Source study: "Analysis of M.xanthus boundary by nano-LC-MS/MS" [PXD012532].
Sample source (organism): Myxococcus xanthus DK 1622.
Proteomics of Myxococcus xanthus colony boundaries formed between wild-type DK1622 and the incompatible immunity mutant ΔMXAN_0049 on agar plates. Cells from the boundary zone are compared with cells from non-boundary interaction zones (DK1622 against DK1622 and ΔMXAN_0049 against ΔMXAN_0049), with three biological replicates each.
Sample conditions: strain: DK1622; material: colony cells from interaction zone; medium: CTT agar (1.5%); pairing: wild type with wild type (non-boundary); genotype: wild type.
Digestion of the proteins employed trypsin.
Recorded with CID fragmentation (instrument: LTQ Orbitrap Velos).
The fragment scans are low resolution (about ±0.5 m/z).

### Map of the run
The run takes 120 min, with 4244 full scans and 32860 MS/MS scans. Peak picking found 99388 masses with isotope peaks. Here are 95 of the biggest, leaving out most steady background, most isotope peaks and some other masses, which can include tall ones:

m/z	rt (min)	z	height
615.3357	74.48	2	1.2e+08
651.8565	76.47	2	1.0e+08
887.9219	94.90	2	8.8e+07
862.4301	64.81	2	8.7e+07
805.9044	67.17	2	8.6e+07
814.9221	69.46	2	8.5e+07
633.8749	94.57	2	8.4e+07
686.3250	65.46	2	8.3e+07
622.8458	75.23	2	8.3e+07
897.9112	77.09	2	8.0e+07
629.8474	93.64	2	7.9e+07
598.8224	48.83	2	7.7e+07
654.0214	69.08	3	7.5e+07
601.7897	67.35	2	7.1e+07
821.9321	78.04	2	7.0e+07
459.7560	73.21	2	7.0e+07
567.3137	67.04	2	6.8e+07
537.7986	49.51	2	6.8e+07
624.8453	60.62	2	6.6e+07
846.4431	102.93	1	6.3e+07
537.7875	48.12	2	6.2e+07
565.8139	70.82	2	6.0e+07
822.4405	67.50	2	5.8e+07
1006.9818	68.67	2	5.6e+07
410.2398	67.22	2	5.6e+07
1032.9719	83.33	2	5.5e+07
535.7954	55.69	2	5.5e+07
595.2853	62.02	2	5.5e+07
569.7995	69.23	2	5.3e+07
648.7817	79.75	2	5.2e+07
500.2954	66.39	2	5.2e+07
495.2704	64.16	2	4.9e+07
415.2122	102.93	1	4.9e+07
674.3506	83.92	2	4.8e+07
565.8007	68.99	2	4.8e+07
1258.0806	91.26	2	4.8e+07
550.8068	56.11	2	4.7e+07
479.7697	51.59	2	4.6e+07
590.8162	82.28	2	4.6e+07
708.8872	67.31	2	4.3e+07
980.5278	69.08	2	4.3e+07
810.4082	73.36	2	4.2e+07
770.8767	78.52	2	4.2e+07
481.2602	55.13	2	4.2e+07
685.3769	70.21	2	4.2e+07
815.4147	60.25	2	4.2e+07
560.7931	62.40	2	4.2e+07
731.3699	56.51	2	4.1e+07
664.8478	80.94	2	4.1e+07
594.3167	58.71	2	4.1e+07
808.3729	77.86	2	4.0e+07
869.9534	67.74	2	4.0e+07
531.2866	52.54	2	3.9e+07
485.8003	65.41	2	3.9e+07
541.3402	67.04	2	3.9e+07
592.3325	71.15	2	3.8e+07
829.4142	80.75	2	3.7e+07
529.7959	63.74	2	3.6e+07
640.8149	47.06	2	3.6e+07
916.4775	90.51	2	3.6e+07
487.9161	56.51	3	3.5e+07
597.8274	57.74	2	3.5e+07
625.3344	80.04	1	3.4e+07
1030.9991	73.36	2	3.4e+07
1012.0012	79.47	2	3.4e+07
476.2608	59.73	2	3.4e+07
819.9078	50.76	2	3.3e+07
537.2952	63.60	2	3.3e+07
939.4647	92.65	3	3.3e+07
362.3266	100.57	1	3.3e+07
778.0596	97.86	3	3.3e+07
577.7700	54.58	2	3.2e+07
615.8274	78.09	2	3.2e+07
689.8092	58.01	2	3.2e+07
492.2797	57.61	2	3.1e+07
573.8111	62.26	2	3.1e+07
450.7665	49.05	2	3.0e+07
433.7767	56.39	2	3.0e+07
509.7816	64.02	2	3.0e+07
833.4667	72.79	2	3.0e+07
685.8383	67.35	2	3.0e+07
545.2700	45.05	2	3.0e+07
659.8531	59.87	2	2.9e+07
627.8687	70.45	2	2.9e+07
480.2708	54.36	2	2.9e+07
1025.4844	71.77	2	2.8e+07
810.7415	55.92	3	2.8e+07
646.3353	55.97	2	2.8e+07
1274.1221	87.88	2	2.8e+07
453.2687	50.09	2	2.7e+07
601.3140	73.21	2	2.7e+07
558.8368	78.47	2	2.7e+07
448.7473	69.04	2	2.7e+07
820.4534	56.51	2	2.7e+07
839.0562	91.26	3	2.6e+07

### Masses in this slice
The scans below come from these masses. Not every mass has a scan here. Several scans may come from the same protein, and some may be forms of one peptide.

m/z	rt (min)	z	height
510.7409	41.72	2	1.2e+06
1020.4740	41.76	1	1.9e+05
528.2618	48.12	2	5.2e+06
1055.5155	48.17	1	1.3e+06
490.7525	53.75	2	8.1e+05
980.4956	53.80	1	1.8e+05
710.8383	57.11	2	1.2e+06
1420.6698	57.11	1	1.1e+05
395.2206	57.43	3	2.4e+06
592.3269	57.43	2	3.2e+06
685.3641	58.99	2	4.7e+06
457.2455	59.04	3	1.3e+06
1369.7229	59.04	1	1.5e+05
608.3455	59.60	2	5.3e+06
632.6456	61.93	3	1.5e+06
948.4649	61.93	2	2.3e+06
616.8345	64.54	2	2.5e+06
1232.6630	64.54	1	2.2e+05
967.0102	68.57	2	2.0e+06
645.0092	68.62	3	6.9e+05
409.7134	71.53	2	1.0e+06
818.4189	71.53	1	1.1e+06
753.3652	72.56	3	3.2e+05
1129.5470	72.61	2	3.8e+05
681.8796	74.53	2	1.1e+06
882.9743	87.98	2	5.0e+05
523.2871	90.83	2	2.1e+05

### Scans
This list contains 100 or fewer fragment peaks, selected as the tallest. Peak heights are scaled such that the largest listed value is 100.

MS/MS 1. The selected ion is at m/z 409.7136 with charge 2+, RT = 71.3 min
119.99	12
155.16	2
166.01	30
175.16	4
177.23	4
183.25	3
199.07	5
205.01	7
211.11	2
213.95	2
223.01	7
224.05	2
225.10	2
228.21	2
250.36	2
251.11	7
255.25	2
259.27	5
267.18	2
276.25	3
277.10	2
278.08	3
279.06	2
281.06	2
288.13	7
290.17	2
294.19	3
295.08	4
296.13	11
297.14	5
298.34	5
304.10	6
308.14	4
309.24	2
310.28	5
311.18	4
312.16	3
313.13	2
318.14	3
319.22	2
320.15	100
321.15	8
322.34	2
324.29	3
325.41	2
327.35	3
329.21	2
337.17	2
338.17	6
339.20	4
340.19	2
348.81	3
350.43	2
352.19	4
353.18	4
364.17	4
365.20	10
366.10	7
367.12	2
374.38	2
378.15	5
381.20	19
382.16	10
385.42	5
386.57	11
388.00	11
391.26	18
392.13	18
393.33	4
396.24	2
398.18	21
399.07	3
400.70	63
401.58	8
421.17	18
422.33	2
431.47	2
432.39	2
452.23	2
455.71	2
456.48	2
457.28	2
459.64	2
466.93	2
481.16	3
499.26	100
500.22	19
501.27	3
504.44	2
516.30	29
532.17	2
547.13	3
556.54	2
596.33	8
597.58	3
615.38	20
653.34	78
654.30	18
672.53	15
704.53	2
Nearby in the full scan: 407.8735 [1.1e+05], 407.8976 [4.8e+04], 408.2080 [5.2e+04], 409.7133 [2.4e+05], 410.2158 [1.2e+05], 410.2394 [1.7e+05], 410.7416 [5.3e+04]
Peak identities: 166.01 (y1 +F); 320.15 (y3 +PG); 421.17 (y4 +T); 251.11 (b2 +LH); 398.18 (b3 +F); 499.26 (b4 +T); 596.33 (b5 +P); 653.34 (b6 +G); 381.20 (b3-NH3); 400.70 (precursor-H2O^2); 119.99 (imm. F); 399.07 (b3 M+1); 422.33 (y4 M+1); 500.22 (b4 M+1); 654.30 (b6 M+1)
Peptide: LHFTPGF
Reliability: secure
Source protein: DUF1302 domain-containing protein (MXAN_2659, Q1D8Z5)

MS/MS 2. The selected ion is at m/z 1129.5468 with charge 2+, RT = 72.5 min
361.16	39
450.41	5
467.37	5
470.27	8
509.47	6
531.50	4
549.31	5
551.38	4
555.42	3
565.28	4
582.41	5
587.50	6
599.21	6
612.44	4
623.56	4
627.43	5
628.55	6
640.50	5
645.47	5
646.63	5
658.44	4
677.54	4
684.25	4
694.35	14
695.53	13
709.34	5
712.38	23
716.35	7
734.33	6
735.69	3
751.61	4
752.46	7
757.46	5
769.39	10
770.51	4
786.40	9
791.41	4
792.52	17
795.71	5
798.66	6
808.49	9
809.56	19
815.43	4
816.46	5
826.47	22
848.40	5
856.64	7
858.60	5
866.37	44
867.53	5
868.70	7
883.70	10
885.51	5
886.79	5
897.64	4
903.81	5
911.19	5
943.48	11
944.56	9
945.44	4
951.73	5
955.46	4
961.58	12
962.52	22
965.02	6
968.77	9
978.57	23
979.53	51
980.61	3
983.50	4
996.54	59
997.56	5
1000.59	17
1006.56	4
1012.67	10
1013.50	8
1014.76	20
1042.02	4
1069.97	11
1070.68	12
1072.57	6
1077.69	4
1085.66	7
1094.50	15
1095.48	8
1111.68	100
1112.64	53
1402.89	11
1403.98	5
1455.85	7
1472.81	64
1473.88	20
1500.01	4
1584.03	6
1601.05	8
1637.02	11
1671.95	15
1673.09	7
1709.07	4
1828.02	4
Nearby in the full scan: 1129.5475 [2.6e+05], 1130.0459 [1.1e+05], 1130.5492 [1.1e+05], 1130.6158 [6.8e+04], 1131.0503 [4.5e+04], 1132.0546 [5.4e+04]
Peak identities: 551.38 (y5); 856.64 (y8 +PHA); 1012.67 (y9 +R); 1472.81 (y13); 1601.05 (y14 +Q); 1671.95 (y15 +A); 1828.02 (y17 +GV); 1014.76 (y19^2 +VT); 587.50 (b6); 658.44 (b7 +A); 786.40 (b8 +Q); 883.70 (b9 +P); 1402.89 (b13); 1637.02 (b15 +PH); 1455.85 (y13-NH3); 470.27 (b5-H2O); 640.50 (b7-H2O); 769.39 (b8-NH3); 866.37 (b9-NH3); 770.51 (b8-NH3 M+1); 867.53 (b9-NH3 M+1); 1013.50 (y9 M+1); 1403.98 (b13 M+1); 1473.88 (y13 M+1); 1673.09 (y15 M+1)
Peptide: DDVTGVAQPSFERPHALGFNT
Reliability: secure
Source protein: DUF1302 domain-containing protein (MXAN_2659, Q1D8Z5)

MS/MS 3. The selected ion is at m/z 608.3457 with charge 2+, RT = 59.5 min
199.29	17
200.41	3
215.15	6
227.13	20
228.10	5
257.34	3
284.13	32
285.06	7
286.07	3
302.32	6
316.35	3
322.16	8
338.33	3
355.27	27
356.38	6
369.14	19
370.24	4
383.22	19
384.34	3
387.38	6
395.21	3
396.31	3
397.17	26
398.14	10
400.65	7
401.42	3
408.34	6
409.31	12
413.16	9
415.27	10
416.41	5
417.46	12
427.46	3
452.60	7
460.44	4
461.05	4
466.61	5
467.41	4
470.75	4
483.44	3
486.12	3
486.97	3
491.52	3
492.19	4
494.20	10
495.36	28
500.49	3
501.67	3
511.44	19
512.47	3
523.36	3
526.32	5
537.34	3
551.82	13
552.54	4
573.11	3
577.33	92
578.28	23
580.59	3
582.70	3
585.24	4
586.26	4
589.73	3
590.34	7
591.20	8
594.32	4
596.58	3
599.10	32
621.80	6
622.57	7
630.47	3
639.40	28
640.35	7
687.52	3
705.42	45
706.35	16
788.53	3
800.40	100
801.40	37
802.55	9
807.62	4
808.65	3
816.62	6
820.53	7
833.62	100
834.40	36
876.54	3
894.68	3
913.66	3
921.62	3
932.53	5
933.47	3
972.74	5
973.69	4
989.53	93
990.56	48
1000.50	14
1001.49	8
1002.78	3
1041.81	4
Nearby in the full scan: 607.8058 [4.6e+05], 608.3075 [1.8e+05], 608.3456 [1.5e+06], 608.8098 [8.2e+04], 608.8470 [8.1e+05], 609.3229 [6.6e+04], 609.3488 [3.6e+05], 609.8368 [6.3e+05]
Peak identities: 322.16 (y2 +FR); 409.31 (y3 +S); 577.33 (y5 +PA); 705.42 (y6 +Q); 833.62 (y7 +Q); 417.46 (y7^2); 932.53 (y8 +V); 989.53 (y9 +G); 495.36 (y9^2); 551.82 (y10^2 +I); 227.13 (b2 +II); 284.13 (b3 +G); 383.22 (b4 +V); 511.44 (b5 +Q); 639.40 (b6 +Q); 807.62 (b8 +PA); 494.20 (b5-NH3); 876.54 (b9-H2O); 199.29 (a2); 355.27 (a4); 599.10 (precursor-H2O^2); 384.34 (b4 M+1); 512.47 (b5 M+1); 578.28 (y5 M+1); 640.35 (b6 M+1); 706.35 (y6 M+1); 808.65 (b8 M+1); 933.47 (y8 M+1); 990.56 (y9 M+1)
Peptide: IIGVQQPASFR
Reliability: uncertain
Lower-ranked matches: ILGVQQPASFR - uncertain
Source protein: DUF1302 domain-containing protein (MXAN_2659, Q1D8Z5)

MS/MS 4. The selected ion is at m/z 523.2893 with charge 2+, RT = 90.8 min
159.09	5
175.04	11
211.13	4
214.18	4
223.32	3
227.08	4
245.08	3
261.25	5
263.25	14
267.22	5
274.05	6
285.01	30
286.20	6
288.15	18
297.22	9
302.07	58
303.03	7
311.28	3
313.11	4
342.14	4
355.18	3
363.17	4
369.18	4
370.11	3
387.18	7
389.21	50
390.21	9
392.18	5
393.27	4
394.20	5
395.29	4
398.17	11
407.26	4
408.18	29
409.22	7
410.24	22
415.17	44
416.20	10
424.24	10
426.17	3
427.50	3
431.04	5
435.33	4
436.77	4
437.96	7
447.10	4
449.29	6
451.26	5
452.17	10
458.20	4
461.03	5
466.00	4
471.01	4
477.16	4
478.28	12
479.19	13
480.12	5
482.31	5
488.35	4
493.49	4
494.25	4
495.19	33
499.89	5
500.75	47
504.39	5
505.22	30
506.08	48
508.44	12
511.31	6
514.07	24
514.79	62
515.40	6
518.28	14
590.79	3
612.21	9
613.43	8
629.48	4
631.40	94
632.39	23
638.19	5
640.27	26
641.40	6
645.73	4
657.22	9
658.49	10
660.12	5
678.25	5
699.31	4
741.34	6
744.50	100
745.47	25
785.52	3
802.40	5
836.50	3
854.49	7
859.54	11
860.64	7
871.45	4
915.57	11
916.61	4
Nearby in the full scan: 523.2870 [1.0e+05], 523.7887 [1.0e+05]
Peak identities: 175.04 (y1 +R); 288.15 (y2 +L); 389.21 (y3 +T); 518.28 (y4 +E); 631.40 (y5 +L); 744.50 (y6 +I); 859.54 (y7 +D); 302.07 (b2 +WD); 415.17 (b3 +I); 657.22 (b5 +LE); 871.45 (b7 +TL); 285.01 (b2-NH3); 398.17 (b3-NH3); 274.05 (a2); 387.18 (a3); 514.07 (precursor-H2O^2); 390.21 (y3 M+1); 416.20 (b3 M+1); 632.39 (y5 M+1); 745.47 (y6 M+1); 860.64 (y7 M+1)
Peptide: WDILETLR
Reliability: secure
Source protein: DUF1302 domain-containing protein (MXAN_2659, Q1D8Z5)

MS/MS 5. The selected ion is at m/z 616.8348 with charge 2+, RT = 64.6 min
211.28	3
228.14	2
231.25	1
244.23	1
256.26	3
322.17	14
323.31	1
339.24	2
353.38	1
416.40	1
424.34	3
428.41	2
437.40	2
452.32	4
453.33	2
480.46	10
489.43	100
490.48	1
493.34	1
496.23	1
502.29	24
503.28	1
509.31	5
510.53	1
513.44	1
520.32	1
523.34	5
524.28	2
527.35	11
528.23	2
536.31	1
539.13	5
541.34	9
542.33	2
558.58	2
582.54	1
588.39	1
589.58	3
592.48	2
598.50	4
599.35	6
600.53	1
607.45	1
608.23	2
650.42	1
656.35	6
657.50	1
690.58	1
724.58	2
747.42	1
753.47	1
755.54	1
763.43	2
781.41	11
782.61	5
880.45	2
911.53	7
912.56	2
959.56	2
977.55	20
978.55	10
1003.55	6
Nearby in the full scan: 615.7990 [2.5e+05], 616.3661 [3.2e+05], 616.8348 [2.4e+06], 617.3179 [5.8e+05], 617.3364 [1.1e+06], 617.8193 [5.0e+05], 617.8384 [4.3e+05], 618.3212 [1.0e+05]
Peak identities: 322.17 (y2 +FR); 781.41 (y7); 880.45 (y8 +V); 977.55 (y9 +P); 489.43 (y9^2); 256.26 (b3 +VGV); 452.32 (b5 +PV); 509.31 (b6 +G); 911.53 (b10); 480.46 (y9-H2O^2); 424.34 (a5); 453.33 (b5 M+1); 782.61 (y7 M+1); 912.56 (b10 M+1); 978.55 (y9 M+1)
Peptide: VGVPVGTSVDFR
Reliability: secure
Source protein: DUF1302 domain-containing protein (MXAN_2659, Q1D8Z5)

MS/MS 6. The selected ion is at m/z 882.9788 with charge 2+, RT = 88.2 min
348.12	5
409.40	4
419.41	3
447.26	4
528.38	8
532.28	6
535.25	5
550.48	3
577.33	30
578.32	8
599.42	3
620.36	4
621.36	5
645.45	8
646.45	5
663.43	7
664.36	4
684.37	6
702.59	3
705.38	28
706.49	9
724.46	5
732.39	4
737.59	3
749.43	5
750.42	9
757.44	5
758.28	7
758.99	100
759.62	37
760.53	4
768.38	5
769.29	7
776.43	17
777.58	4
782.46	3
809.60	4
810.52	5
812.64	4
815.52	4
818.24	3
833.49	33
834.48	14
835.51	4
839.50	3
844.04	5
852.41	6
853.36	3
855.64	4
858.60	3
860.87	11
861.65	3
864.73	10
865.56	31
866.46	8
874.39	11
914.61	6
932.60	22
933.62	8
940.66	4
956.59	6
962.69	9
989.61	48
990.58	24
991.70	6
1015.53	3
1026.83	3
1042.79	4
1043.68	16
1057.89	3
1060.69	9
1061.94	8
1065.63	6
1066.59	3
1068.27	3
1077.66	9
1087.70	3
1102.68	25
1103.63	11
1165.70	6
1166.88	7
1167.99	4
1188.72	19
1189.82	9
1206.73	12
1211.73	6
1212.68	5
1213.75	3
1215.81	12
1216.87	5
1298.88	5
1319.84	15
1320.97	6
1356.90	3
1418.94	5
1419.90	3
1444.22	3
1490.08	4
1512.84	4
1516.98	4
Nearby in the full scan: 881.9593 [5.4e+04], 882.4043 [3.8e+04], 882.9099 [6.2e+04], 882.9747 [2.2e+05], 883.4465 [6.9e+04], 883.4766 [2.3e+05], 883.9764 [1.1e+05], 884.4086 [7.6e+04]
Peak identities: 409.40 (y3 +SFR); 577.33 (y5 +PA); 705.38 (y6 +Q); 989.61 (y9 +GVQ); 1102.68 (y10 +I); 1215.81 (y11 +I); 1516.98 (y14 +PGF); 758.99 (y14^2); 550.48 (b5); 663.43 (b6 +I); 776.43 (b7 +I); 1060.69 (b10 +GVQ); 1188.72 (b11 +Q); 1356.90 (b13 +PA); 532.28 (b5-H2O); 645.45 (b6-H2O); 1043.68 (b10-NH3); 833.49 (y7 or b8); 932.60 (y8 or b9); 578.32 (y5 M+1); 664.36 (b6 M+1); 706.49 (y6 M+1); 777.58 (b7 M+1); 990.58 (y9 M+1); 1103.63 (y10 M+1); 1189.82 (b11 M+1); 1216.87 (y11 M+1)
Peptide: FTPGFIIGVQQPASFR
Reliability: uncertain
Lower-ranked matches: FTPGFILGVQQPASFR - uncertain
Source protein: DUF1302 domain-containing protein (MXAN_2659, Q1D8Z5)

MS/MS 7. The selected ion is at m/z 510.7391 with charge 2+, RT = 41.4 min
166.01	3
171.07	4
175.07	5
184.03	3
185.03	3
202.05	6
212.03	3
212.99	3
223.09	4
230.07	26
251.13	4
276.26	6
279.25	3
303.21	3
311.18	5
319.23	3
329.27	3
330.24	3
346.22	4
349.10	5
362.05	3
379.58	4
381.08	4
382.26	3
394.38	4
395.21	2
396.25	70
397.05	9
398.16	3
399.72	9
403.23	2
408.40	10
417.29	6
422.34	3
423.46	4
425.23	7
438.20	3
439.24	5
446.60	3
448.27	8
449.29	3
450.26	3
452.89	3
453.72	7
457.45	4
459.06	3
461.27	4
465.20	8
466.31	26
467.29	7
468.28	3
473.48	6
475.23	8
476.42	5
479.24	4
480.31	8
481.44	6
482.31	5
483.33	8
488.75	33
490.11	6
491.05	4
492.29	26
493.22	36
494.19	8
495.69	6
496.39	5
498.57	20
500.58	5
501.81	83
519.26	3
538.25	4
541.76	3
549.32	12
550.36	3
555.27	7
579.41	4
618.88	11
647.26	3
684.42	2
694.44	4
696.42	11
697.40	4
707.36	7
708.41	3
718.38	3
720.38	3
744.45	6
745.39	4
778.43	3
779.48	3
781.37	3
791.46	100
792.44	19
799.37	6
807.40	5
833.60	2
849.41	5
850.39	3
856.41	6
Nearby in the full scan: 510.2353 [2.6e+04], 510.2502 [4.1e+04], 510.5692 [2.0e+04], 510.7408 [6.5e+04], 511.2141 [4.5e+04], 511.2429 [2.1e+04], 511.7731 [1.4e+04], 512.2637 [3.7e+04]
Peak identities: 175.07 (y1 +R); 303.21 (y2 +Q); 466.31 (y3 +Y); 579.41 (y4 +I); 694.44 (y5 +D); 791.46 (y6 +P); 396.25 (y6^2); 230.07 (b2 +ND); 555.27 (b5 +PDI); 718.38 (b6 +Y); 538.25 (b5-NH3); 501.81 (precursor-H2O^2); 467.29 (y3 M+1); 792.44 (y6 M+1)
Peptide: NDPDIYQR
Reliability: secure
Source protein: DUF1302 domain-containing protein (MXAN_2659, Q1D8Z5)

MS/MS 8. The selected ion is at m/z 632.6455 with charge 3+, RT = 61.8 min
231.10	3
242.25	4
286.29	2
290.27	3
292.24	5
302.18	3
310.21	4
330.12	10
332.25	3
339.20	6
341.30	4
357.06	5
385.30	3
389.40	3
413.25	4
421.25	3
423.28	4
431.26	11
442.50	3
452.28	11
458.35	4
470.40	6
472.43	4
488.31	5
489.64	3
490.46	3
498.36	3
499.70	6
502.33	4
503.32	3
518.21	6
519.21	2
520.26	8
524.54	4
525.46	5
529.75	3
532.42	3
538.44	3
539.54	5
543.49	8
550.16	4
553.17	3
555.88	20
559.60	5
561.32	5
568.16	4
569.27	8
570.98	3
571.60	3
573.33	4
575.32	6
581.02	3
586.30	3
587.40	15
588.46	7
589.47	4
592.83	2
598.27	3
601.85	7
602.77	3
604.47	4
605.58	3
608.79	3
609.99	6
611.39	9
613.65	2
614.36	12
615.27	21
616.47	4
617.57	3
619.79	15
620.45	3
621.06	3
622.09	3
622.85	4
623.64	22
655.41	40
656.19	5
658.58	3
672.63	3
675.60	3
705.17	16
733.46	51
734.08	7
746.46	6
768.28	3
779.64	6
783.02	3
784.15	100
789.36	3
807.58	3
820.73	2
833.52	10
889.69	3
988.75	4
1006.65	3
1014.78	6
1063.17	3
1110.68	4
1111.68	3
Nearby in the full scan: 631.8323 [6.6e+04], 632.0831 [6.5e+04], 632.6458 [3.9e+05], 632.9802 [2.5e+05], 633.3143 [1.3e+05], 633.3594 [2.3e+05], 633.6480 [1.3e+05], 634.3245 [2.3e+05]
Compared with scan 2, the neutral mass is about 362.16 Da lighter. The peaks in common include that scan's b6. Moved by the same mass, divided by the ion's charge: scan 2's y13 to 1110.68 (y10 here), y19^2 to 833.52 (y16^2 here).
Peak identities: 1110.68 (y10); 555.88 (y10^2); 619.79 (y11^2 +Q); 655.41 (y12^2 +A); 705.17 (y13^2 +V); 733.46 (y14^2 +G); 784.15 (y15^2 +T); 833.52 (y16^2 +V); 231.10 (b2 +DD); 330.12 (b3 +V); 431.26 (b4 +T); 488.31 (b5 +G); 587.40 (b6 +V); 623.64 (b12^2); 569.27 (b6-H2O); 615.27 (b12-H2O^2 or b12-NH3^2); 588.46 (b6 M+1); 1111.68 (y10 M+1)
Peptide: DDVTGVAQPSFERPHALG
Reliability: probable
Source protein: DUF1302 domain-containing protein (MXAN_2659, Q1D8Z5)

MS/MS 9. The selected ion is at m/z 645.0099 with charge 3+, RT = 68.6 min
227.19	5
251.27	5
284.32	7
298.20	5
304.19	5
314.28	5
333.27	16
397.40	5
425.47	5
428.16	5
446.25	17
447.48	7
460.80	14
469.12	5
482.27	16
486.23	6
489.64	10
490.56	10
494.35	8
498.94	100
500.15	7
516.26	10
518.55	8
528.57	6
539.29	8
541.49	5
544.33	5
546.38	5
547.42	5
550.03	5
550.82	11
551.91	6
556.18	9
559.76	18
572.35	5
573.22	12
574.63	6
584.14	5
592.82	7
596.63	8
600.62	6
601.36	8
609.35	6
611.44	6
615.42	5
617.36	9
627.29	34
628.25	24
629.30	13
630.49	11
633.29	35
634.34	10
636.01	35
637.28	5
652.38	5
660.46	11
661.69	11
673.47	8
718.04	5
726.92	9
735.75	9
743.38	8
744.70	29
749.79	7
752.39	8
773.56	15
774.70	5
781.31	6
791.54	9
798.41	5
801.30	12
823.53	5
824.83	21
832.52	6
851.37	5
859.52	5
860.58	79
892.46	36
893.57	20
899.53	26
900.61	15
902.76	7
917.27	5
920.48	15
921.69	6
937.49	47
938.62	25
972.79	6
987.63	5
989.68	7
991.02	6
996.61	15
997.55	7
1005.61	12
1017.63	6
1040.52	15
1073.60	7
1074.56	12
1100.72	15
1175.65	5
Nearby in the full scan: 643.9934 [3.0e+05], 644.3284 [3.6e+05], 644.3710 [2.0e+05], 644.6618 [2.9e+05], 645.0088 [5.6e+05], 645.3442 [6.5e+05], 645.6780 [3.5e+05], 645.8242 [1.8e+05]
Peak identities: 333.27 (y3 +GTR); 446.25 (y4 +I); 673.47 (y6 +NL); 899.53 (y8 +PE); 996.61 (y9 +P); 498.94 (y9^2); 556.18 (y10^2 +N); 824.83 (y16^2); 482.27 (b5); 652.38 (b7 +LG); 823.53 (b9 +GN); 937.49 (b10 +N); 744.70 (b15^2); 801.30 (b16^2 +I); 920.48 (b10-NH3); 900.61 (y8 M+1); 938.62 (b10 M+1); 997.55 (y9 M+1)
Peptide: SPTPVLGGNNPPENLIGTR
Reliability: secure
Source protein: DUF1302 domain-containing protein (MXAN_2659, Q1D8Z5)

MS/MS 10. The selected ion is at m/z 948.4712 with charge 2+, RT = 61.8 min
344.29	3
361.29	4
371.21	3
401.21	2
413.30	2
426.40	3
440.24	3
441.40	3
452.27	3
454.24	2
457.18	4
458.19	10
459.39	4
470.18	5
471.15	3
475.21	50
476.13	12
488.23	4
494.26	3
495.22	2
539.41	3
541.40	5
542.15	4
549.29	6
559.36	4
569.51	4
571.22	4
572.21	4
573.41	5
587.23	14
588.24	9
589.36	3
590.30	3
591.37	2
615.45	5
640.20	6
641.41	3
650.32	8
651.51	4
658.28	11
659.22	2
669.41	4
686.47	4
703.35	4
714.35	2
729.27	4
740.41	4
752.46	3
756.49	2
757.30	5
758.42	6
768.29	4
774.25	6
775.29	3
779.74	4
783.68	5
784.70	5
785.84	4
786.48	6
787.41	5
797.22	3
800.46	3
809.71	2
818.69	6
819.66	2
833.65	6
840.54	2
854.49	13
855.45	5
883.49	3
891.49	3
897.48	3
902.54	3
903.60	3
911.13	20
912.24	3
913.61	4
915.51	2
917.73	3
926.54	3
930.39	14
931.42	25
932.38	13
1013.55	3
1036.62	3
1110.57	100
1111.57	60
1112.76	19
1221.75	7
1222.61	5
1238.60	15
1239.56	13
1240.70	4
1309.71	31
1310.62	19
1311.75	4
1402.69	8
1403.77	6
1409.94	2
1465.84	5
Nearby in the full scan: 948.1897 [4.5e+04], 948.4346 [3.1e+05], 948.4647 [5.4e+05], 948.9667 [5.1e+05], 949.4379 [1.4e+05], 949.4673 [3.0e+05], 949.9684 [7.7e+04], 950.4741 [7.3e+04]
Same neutral mass as scan 8, at another charge and at about the same time. Shared peaks include that scan's b5, b6 and y10.
Peak identities: 494.26 (y5); 650.32 (y6 +R); 926.54 (y8 +FE); 1013.55 (y9 +S); 1110.57 (y10 +P); 1238.60 (y11 +Q); 1309.71 (y12 +A); 488.23 (b5); 587.23 (b6 +V); 658.28 (b7 +A); 786.48 (b8 +Q); 883.49 (b9 +P); 1402.69 (b13); 854.49 (b16^2 +PHA); 911.13 (b17^2 +L); 470.18 (b5-H2O); 640.20 (b7-H2O); 768.29 (b8-H2O); 758.42 (a8); 651.51 (y6 M+1); 659.22 (b7 M+1); 1111.57 (y10 M+1); 1239.56 (y11 M+1); 1310.62 (y12 M+1); 1403.77 (b13 M+1)
Peptide: DDVTGVAQPSFERPHALG
Reliability: secure
Source protein: DUF1302 domain-containing protein (MXAN_2659, Q1D8Z5)

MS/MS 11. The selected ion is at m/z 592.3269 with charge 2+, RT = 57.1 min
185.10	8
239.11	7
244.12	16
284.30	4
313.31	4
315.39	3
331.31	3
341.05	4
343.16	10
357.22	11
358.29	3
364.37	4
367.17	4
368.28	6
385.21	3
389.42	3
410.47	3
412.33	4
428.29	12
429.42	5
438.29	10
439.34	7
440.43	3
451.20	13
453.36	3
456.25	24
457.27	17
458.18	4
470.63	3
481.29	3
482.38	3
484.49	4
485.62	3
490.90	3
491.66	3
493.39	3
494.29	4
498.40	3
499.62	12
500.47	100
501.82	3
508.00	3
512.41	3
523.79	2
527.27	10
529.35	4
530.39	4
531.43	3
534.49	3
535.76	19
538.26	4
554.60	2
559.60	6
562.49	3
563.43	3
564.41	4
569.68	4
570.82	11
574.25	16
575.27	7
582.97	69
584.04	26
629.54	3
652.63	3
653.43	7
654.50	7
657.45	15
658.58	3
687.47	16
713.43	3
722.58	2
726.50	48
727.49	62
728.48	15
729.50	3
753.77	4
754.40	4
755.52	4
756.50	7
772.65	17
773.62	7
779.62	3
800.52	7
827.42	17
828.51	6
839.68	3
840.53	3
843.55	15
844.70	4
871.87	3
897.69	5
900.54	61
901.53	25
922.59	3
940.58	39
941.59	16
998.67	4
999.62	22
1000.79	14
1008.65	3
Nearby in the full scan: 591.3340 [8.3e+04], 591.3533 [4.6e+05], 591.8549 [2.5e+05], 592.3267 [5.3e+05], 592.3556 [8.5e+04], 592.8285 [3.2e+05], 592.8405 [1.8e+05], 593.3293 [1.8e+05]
Peak identities: 244.12 (y2 +PK); 357.22 (y3 +L); 494.29 (y4 +H); 657.45 (y5 +Y); 843.55 (y7 +AD); 900.54 (y8 +G); 999.62 (y9 +V); 500.47 (y9^2); 535.76 (y10^2 +A); 185.10 (b2 +LA); 284.30 (b3 +V); 412.33 (b5 +GA); 527.27 (b6 +D); 827.42 (b8 +YH); 940.58 (b9 +L); 922.59 (b9-H2O); 313.31 (a4); 582.97 (precursor-H2O^2); 358.29 (y3 M+1); 658.58 (y5 M+1); 828.51 (b8 M+1); 844.70 (y7 M+1); 901.53 (y8 M+1); 941.59 (b9 M+1); 1000.79 (y9 M+1)
Peptide: LAVGADYHLPK
Reliability: uncertain
Lower-ranked matches: IAVGADYHLPK - uncertain
Source protein: DUF1302 domain-containing protein (MXAN_2659, Q1D8Z5)

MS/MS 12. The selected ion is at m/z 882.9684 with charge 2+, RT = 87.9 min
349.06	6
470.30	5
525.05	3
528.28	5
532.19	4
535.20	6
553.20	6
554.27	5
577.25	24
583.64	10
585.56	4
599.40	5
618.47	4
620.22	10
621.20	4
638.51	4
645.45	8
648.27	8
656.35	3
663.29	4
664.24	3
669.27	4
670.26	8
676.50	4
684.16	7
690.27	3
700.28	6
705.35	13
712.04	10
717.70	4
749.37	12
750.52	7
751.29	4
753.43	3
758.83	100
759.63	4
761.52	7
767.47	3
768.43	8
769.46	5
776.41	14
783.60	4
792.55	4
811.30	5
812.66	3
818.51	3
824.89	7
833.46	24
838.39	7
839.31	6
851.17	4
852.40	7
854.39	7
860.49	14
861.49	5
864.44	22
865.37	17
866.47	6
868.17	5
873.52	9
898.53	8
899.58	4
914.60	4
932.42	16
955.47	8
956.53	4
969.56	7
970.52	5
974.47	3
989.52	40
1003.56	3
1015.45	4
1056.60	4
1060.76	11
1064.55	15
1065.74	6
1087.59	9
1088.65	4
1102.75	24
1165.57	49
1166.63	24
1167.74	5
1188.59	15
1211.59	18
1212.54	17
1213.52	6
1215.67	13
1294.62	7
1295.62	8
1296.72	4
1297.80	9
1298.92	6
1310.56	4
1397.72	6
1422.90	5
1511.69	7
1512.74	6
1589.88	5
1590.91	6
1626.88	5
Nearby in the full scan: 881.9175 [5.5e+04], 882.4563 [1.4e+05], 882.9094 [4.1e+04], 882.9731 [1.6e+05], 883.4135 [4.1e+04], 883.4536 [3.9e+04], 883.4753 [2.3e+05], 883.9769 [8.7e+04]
Peak identities: 577.25 (y5); 705.35 (y6 +Q); 989.52 (y9 +GVQ); 1102.75 (y10 +I); 1215.67 (y11 +I); 758.83 (y14^2 +PGF); 663.29 (b6); 776.41 (b7 +I); 1188.59 (b11); 1590.91 (b15); 532.19 (b5-H2O); 645.45 (b6-H2O); 833.46 (y7 or b8); 932.42 (y8 or b9)
Peptide: FTPGFIIGVQQPASFR
Reliability: uncertain
Lower-ranked matches: FTPGFILGVQQPASFR - uncertain
Source protein: DUF1302 domain-containing protein (MXAN_2659, Q1D8Z5)

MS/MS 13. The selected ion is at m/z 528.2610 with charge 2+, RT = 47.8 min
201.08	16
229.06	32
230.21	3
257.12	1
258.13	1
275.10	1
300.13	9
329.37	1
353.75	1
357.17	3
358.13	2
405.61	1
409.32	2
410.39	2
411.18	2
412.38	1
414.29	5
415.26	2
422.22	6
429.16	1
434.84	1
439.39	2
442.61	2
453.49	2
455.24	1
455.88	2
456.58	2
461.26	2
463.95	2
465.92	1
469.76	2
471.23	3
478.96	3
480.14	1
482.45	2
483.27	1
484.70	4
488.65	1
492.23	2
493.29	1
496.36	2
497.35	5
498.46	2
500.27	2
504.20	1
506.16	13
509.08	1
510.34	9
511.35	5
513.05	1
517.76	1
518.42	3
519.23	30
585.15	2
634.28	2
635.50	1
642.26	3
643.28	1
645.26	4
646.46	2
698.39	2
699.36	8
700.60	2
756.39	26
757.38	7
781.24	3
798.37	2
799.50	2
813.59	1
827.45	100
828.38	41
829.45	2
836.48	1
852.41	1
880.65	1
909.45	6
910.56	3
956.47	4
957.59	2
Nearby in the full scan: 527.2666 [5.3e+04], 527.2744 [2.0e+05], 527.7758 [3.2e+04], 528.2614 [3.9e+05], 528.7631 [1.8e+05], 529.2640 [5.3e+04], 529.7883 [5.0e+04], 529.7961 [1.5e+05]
Peak identities: 422.22 (y3 +FQK); 642.26 (y5 +GY); 699.36 (y6 +G); 756.39 (y7 +G); 827.45 (y8 +A); 956.47 (y9 +E); 478.96 (y9^2); 229.06 (b2 +VE); 300.13 (b3 +A); 357.17 (b4 +G); 471.23 (b6 +GG); 781.24 (b8 +YF); 909.45 (b9 +Q); 201.08 (a2); 519.23 (precursor-H2O^2); 643.28 (y5 M+1); 757.38 (y7 M+1); 828.38 (y8 M+1); 910.56 (b9 M+1); 957.59 (y9 M+1)
Peptide: VEAGGGYFQK
Reliability: secure
Source protein: DUF1302 domain-containing protein (MXAN_2659, Q1D8Z5)

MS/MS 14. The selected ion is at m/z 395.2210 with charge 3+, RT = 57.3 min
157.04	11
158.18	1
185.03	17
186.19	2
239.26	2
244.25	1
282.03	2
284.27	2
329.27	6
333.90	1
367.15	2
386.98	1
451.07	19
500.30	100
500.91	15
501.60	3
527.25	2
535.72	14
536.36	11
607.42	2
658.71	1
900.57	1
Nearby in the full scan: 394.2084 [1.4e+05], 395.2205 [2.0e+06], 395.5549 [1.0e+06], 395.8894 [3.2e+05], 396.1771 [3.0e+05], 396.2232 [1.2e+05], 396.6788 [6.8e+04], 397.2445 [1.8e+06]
Peak identities: 329.27 (y5^2); 900.57 (y8 +GAD); 451.07 (y8^2); 500.30 (y9^2 +V); 535.72 (y10^2 +A); 185.03 (b2 +LA); 284.27 (b3 +V); 527.25 (b6 +GAD); 157.04 (a2)
Peptide: LAVGADYHLPK
Reliability: uncertain
Lower-ranked matches: IAVGADYHLPK - uncertain
Source protein: DUF1302 domain-containing protein (MXAN_2659, Q1D8Z5)

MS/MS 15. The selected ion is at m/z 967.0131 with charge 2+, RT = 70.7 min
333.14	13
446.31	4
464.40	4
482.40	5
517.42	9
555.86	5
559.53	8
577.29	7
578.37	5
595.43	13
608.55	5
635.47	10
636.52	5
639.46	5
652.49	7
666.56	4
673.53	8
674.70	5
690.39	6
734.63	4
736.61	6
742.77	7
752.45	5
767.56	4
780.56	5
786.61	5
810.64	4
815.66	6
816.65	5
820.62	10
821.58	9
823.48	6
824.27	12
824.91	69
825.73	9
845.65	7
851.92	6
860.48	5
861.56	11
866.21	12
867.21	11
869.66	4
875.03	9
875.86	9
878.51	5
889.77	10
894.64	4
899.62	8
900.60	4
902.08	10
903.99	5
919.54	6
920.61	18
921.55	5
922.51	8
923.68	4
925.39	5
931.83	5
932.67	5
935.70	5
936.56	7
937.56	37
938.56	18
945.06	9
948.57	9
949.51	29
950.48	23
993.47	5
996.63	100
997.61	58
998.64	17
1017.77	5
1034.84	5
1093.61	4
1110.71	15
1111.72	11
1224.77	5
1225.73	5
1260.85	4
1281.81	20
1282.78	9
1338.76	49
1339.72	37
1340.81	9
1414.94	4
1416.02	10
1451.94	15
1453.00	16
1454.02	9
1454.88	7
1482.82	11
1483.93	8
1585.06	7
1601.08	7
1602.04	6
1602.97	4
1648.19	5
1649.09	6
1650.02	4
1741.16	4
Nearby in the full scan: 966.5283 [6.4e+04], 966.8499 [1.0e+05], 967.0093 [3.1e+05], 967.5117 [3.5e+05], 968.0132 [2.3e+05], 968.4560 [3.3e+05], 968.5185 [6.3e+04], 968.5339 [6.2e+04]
Same neutral mass as scan 9, in a different charge state, but 2 min later. Shared peaks include scan 9's b10, y3, y4, y6, y8, y9, y10^2 and y16^2.
Peak identities: 333.14 (y3 +GTR); 446.31 (y4 +I); 559.53 (y5 +L); 673.53 (y6 +N); 899.62 (y8 +PE); 996.63 (y9 +P); 1110.71 (y10 +N); 555.86 (y10^2); 1224.77 (y11 +N); 1281.81 (y12 +G); 1338.76 (y13 +G); 1451.94 (y14 +L); 824.91 (y16^2 +PV); 875.03 (y17^2 +T); 482.40 (b5); 595.43 (b6 +L); 652.49 (b7 +G); 823.48 (b9 +GN); 937.56 (b10 +N); 1260.85 (b13 +PPE); 1093.61 (y10-NH3); 866.21 (y17-H2O^2); 464.40 (b5-H2O); 635.47 (b7-NH3); 919.54 (b10-H2O); 920.61 (b10-NH3); 636.52 (b7-NH3 M+1); 900.60 (y8 M+1); 921.55 (b10-NH3 M+1); 938.56 (b10 M+1); 997.61 (y9 M+1); 1111.72 (y10 M+1); 1282.78 (y12 M+1); 1339.72 (y13 M+1); 1453.00 (y14 M+1)
Peptide: SPTPVLGGNNPPENLIGTR
Reliability: secure
Source protein: DUF1302 domain-containing protein (MXAN_2659, Q1D8Z5)

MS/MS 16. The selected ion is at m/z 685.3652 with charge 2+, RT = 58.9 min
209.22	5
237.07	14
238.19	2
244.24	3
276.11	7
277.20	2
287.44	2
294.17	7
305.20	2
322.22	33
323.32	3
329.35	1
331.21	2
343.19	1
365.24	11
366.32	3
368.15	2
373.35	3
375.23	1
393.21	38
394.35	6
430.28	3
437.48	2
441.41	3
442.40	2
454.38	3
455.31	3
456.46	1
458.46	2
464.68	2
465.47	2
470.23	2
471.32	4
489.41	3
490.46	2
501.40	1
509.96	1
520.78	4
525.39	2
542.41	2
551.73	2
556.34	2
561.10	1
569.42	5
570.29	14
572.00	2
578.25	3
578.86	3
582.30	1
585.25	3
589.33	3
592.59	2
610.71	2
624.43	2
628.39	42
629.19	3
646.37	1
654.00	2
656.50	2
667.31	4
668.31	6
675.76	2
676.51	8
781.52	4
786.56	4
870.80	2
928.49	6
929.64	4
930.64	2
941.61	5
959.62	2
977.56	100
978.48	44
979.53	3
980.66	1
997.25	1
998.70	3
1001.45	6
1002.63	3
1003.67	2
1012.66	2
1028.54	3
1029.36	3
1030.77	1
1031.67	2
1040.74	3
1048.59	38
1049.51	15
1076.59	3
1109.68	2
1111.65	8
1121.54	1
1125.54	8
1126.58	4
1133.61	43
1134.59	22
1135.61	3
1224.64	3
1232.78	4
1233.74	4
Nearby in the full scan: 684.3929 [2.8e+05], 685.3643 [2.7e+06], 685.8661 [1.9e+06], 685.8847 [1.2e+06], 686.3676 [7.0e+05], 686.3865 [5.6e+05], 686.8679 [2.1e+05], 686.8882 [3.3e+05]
Relative to scan 5, this peptide measures about 137.06 Da heavier. Shared peaks include scan 5's y2, y7, y9 and y9^2. Shifted by that mass: scan 5's b3 to 393.21 (b4 here), b5 to 589.33 (b6 here), b10 to 1048.59 (b11 here).
Peak identities: 322.22 (y2 +FR); 781.52 (y7); 977.56 (y9 +PV); 489.41 (y9^2); 1076.59 (y10 +V); 1133.61 (y11 +G); 1232.78 (y12 +V); 237.07 (b2 +HV); 294.17 (b3 +G); 393.21 (b4 +V); 589.33 (b6 +PV); 1048.59 (b11); 276.11 (b3-H2O); 628.39 (b7-H2O); 209.22 (a2); 365.24 (a4); 676.51 (precursor-H2O^2); 394.35 (b4 M+1); 978.48 (y9 M+1); 1049.51 (b11 M+1); 1134.59 (y11 M+1); 1233.74 (y12 M+1)
Peptide: HVGVPVGTSVDFR
Reliability: secure
Source protein: DUF1302 domain-containing protein (MXAN_2659, Q1D8Z5)

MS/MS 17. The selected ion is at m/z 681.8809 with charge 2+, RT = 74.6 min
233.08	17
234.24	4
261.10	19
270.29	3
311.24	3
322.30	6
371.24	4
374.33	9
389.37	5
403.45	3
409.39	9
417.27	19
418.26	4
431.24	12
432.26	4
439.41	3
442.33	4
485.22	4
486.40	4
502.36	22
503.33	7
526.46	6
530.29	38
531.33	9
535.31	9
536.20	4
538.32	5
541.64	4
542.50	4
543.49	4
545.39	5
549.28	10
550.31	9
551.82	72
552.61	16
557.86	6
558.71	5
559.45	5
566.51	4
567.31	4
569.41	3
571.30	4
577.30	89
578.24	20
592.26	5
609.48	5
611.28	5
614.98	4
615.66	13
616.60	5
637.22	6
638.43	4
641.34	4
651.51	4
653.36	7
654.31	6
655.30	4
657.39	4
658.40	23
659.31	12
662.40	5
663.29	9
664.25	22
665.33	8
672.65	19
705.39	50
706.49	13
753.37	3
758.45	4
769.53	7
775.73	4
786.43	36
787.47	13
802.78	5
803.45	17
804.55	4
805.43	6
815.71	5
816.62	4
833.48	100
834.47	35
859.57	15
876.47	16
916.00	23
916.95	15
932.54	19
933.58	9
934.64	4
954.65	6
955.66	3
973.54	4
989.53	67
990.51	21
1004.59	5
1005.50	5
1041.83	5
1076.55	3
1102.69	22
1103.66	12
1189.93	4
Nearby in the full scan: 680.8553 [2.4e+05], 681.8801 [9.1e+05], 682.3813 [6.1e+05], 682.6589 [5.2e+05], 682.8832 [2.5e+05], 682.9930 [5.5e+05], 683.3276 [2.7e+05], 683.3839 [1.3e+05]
Peak identities: 322.30 (y2 +FR); 577.30 (y5 +PAS); 705.39 (y6 +Q); 833.48 (y7 +Q); 417.27 (y7^2); 932.54 (y8 +V); 989.53 (y9 +G); 1102.69 (y10 +I); 551.82 (y10^2); 261.10 (b2 +FI); 374.33 (b3 +I); 431.24 (b4 +G); 530.29 (b5 +V); 658.40 (b6 +Q); 786.43 (b7 +Q); 954.65 (b9 +PA); 641.34 (b6-NH3); 769.53 (b7-NH3); 233.08 (a2); 502.36 (a5); 758.45 (a7); 432.26 (b4 M+1); 531.33 (b5 M+1); 578.24 (y5 M+1); 659.31 (b6 M+1); 706.49 (y6 M+1); 787.47 (b7 M+1); 834.47 (y7 M+1); 933.58 (y8 M+1); 955.66 (b9 M+1); 990.51 (y9 M+1); 1103.66 (y10 M+1)
Peptide: FIIGVQQPASFR
Reliability: uncertain
Lower-ranked matches: FILGVQQPASFR - uncertain
Source protein: DUF1302 domain-containing protein (MXAN_2659, Q1D8Z5)

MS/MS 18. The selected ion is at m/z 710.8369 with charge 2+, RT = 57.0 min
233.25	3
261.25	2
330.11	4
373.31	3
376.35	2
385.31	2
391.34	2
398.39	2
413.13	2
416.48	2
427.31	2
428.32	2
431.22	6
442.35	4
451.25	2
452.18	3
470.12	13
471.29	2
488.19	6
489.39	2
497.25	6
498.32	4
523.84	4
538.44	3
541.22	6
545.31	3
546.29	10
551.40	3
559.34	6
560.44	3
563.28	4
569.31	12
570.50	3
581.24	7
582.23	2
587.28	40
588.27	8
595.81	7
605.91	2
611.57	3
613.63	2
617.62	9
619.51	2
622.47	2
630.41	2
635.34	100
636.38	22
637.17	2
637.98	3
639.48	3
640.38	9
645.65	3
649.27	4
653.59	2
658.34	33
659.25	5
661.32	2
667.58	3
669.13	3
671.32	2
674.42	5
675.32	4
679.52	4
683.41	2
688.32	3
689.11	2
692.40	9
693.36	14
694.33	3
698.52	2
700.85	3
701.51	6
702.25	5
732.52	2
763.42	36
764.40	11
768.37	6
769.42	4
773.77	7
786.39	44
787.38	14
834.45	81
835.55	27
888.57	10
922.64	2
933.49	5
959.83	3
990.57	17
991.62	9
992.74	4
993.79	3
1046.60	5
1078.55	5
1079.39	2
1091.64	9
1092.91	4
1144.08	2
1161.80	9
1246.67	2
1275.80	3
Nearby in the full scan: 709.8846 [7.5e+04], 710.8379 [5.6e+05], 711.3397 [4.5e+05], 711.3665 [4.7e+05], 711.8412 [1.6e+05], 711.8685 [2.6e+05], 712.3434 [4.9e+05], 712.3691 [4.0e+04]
Against scan 8, this peptide measures about 475.26 Da lighter. Shared peaks include scan 8's b3, b4, b5 and b6. Shifted by that mass, divided by the ion's charge: scan 8's y10 to 635.34 (y5 here), y15^2 to 546.29 (y10^2 here), y16^2 to 595.81 (y11^2 here).
Peak identities: 451.25 (y3 +FER); 538.44 (y4 +S); 635.34 (y5 +P); 763.42 (y6 +Q); 834.45 (y7 +A); 933.49 (y8 +V); 990.57 (y9 +G); 1091.64 (y10 +T); 546.29 (y10^2); 595.81 (y11^2 +V); 330.11 (b3 +DDV); 431.22 (b4 +T); 488.19 (b5 +G); 587.28 (b6 +V); 658.34 (b7 +A); 786.39 (b8 +Q); 1246.67 (b12); 470.12 (b5-H2O); 569.31 (b6-H2O); 640.38 (b7-H2O); 768.37 (b8-H2O); 559.34 (a6); 471.29 (b5-H2O M+1); 570.50 (b6-H2O M+1); 588.27 (b6 M+1); 636.38 (y5 M+1); 659.25 (b7 M+1); 764.40 (y6 M+1); 787.38 (b8 M+1); 835.55 (y7 M+1); 991.62 (y9 M+1)
Peptide: DDVTGVAQPSFER
Reliability: secure
Source protein: DUF1302 domain-containing protein (MXAN_2659, Q1D8Z5)

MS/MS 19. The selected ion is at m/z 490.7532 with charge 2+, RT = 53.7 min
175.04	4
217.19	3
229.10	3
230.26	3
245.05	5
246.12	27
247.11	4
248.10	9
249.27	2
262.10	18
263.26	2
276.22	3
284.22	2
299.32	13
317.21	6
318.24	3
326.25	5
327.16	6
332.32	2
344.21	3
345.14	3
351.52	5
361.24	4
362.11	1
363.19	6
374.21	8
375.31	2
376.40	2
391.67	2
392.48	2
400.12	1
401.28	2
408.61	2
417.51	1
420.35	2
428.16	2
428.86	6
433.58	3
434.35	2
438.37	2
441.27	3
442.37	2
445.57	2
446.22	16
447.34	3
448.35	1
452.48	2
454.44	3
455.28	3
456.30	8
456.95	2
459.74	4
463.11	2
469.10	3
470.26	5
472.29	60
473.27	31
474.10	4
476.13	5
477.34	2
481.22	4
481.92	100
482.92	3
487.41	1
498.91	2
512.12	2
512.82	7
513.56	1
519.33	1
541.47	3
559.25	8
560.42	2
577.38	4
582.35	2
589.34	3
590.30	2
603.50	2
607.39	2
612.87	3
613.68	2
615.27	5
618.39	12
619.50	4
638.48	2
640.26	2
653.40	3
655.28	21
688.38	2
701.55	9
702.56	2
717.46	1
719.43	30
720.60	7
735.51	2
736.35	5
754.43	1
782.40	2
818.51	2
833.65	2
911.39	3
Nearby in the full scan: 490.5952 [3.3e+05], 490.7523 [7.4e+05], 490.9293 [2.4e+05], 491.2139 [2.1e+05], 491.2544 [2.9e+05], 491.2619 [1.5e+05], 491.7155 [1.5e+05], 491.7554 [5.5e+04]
Peak identities: 175.04 (y1 +R); 246.12 (y2 +A); 374.21 (y3 +Q); 618.39 (y5 +ML); 719.43 (y6 +T); 262.10 (b2 +FN); 363.19 (b3 +T); 229.10 (y2-NH3); 470.26 (y4-NH3); 245.05 (b2-NH3); 476.13 (b4-H2O); 589.34 (b5-H2O); 481.92 (precursor-H2O^2); 375.31 (y3 M+1); 619.50 (y5 M+1); 720.60 (y6 M+1)
Peptide: FNTMLQAR
Reliability: secure
Source protein: DUF1302 domain-containing protein (MXAN_2659, Q1D8Z5)

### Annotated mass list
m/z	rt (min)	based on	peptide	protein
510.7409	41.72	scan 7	NDPDIYQR	DUF1302 domain-containing protein (Q1D8Z5)
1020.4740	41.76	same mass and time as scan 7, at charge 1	NDPDIYQR	DUF1302 domain-containing protein (Q1D8Z5)
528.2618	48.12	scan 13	VEAGGGYFQK	DUF1302 domain-containing protein (Q1D8Z5)
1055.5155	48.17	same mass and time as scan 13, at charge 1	VEAGGGYFQK	DUF1302 domain-containing protein (Q1D8Z5)
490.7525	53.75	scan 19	FNTMLQAR	DUF1302 domain-containing protein (Q1D8Z5)
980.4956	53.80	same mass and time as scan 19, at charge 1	FNTMLQAR	DUF1302 domain-containing protein (Q1D8Z5)
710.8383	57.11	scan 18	DDVTGVAQPSFER	DUF1302 domain-containing protein (Q1D8Z5)
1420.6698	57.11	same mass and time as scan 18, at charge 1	DDVTGVAQPSFER	DUF1302 domain-containing protein (Q1D8Z5)
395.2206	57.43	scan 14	LAVGADYHLPK (I or L uncertain)	DUF1302 domain-containing protein (Q1D8Z5)
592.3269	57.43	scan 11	LAVGADYHLPK (I or L uncertain)	DUF1302 domain-containing protein (Q1D8Z5)
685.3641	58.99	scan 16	HVGVPVGTSVDFR	DUF1302 domain-containing protein (Q1D8Z5)
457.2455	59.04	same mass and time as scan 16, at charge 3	HVGVPVGTSVDFR	DUF1302 domain-containing protein (Q1D8Z5)
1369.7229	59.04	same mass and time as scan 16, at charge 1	HVGVPVGTSVDFR	DUF1302 domain-containing protein (Q1D8Z5)
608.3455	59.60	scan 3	IIGVQQPASFR (I or L uncertain)	DUF1302 domain-containing protein (Q1D8Z5)
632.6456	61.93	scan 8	DDVTGVAQPSFERPHALG	DUF1302 domain-containing protein (Q1D8Z5)
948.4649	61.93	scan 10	DDVTGVAQPSFERPHALG	DUF1302 domain-containing protein (Q1D8Z5)
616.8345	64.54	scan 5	VGVPVGTSVDFR	DUF1302 domain-containing protein (Q1D8Z5)
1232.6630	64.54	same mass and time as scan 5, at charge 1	VGVPVGTSVDFR	DUF1302 domain-containing protein (Q1D8Z5)
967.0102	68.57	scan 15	SPTPVLGGNNPPENLIGTR	DUF1302 domain-containing protein (Q1D8Z5)
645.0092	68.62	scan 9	SPTPVLGGNNPPENLIGTR	DUF1302 domain-containing protein (Q1D8Z5)
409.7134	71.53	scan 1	LHFTPGF	DUF1302 domain-containing protein (Q1D8Z5)
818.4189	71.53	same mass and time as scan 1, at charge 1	LHFTPGF	DUF1302 domain-containing protein (Q1D8Z5)
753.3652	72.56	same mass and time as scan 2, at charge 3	DDVTGVAQPSFERPHALGFNT	DUF1302 domain-containing protein (Q1D8Z5)
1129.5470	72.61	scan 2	DDVTGVAQPSFERPHALGFNT	DUF1302 domain-containing protein (Q1D8Z5)
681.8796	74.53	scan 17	FIIGVQQPASFR (I or L uncertain)	DUF1302 domain-containing protein (Q1D8Z5)
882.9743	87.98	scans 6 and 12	FTPGFIIGVQQPASFR (I or L uncertain)	DUF1302 domain-containing protein (Q1D8Z5)
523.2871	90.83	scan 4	WDILETLR	DUF1302 domain-containing protein (Q1D8Z5)

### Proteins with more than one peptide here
- Scans 1, 2, 3, 4, 5, 6, 7, 8, 9, 10, 11, 12, 13, 14, 15, 16, 17, 18 and 19: 15 peptides of DUF1302 domain-containing protein (MXAN_2659, Q1D8Z5). These scans cover residues 215-232, 259-271, 275-282, 375-422 and 485-510 of its 511 residues.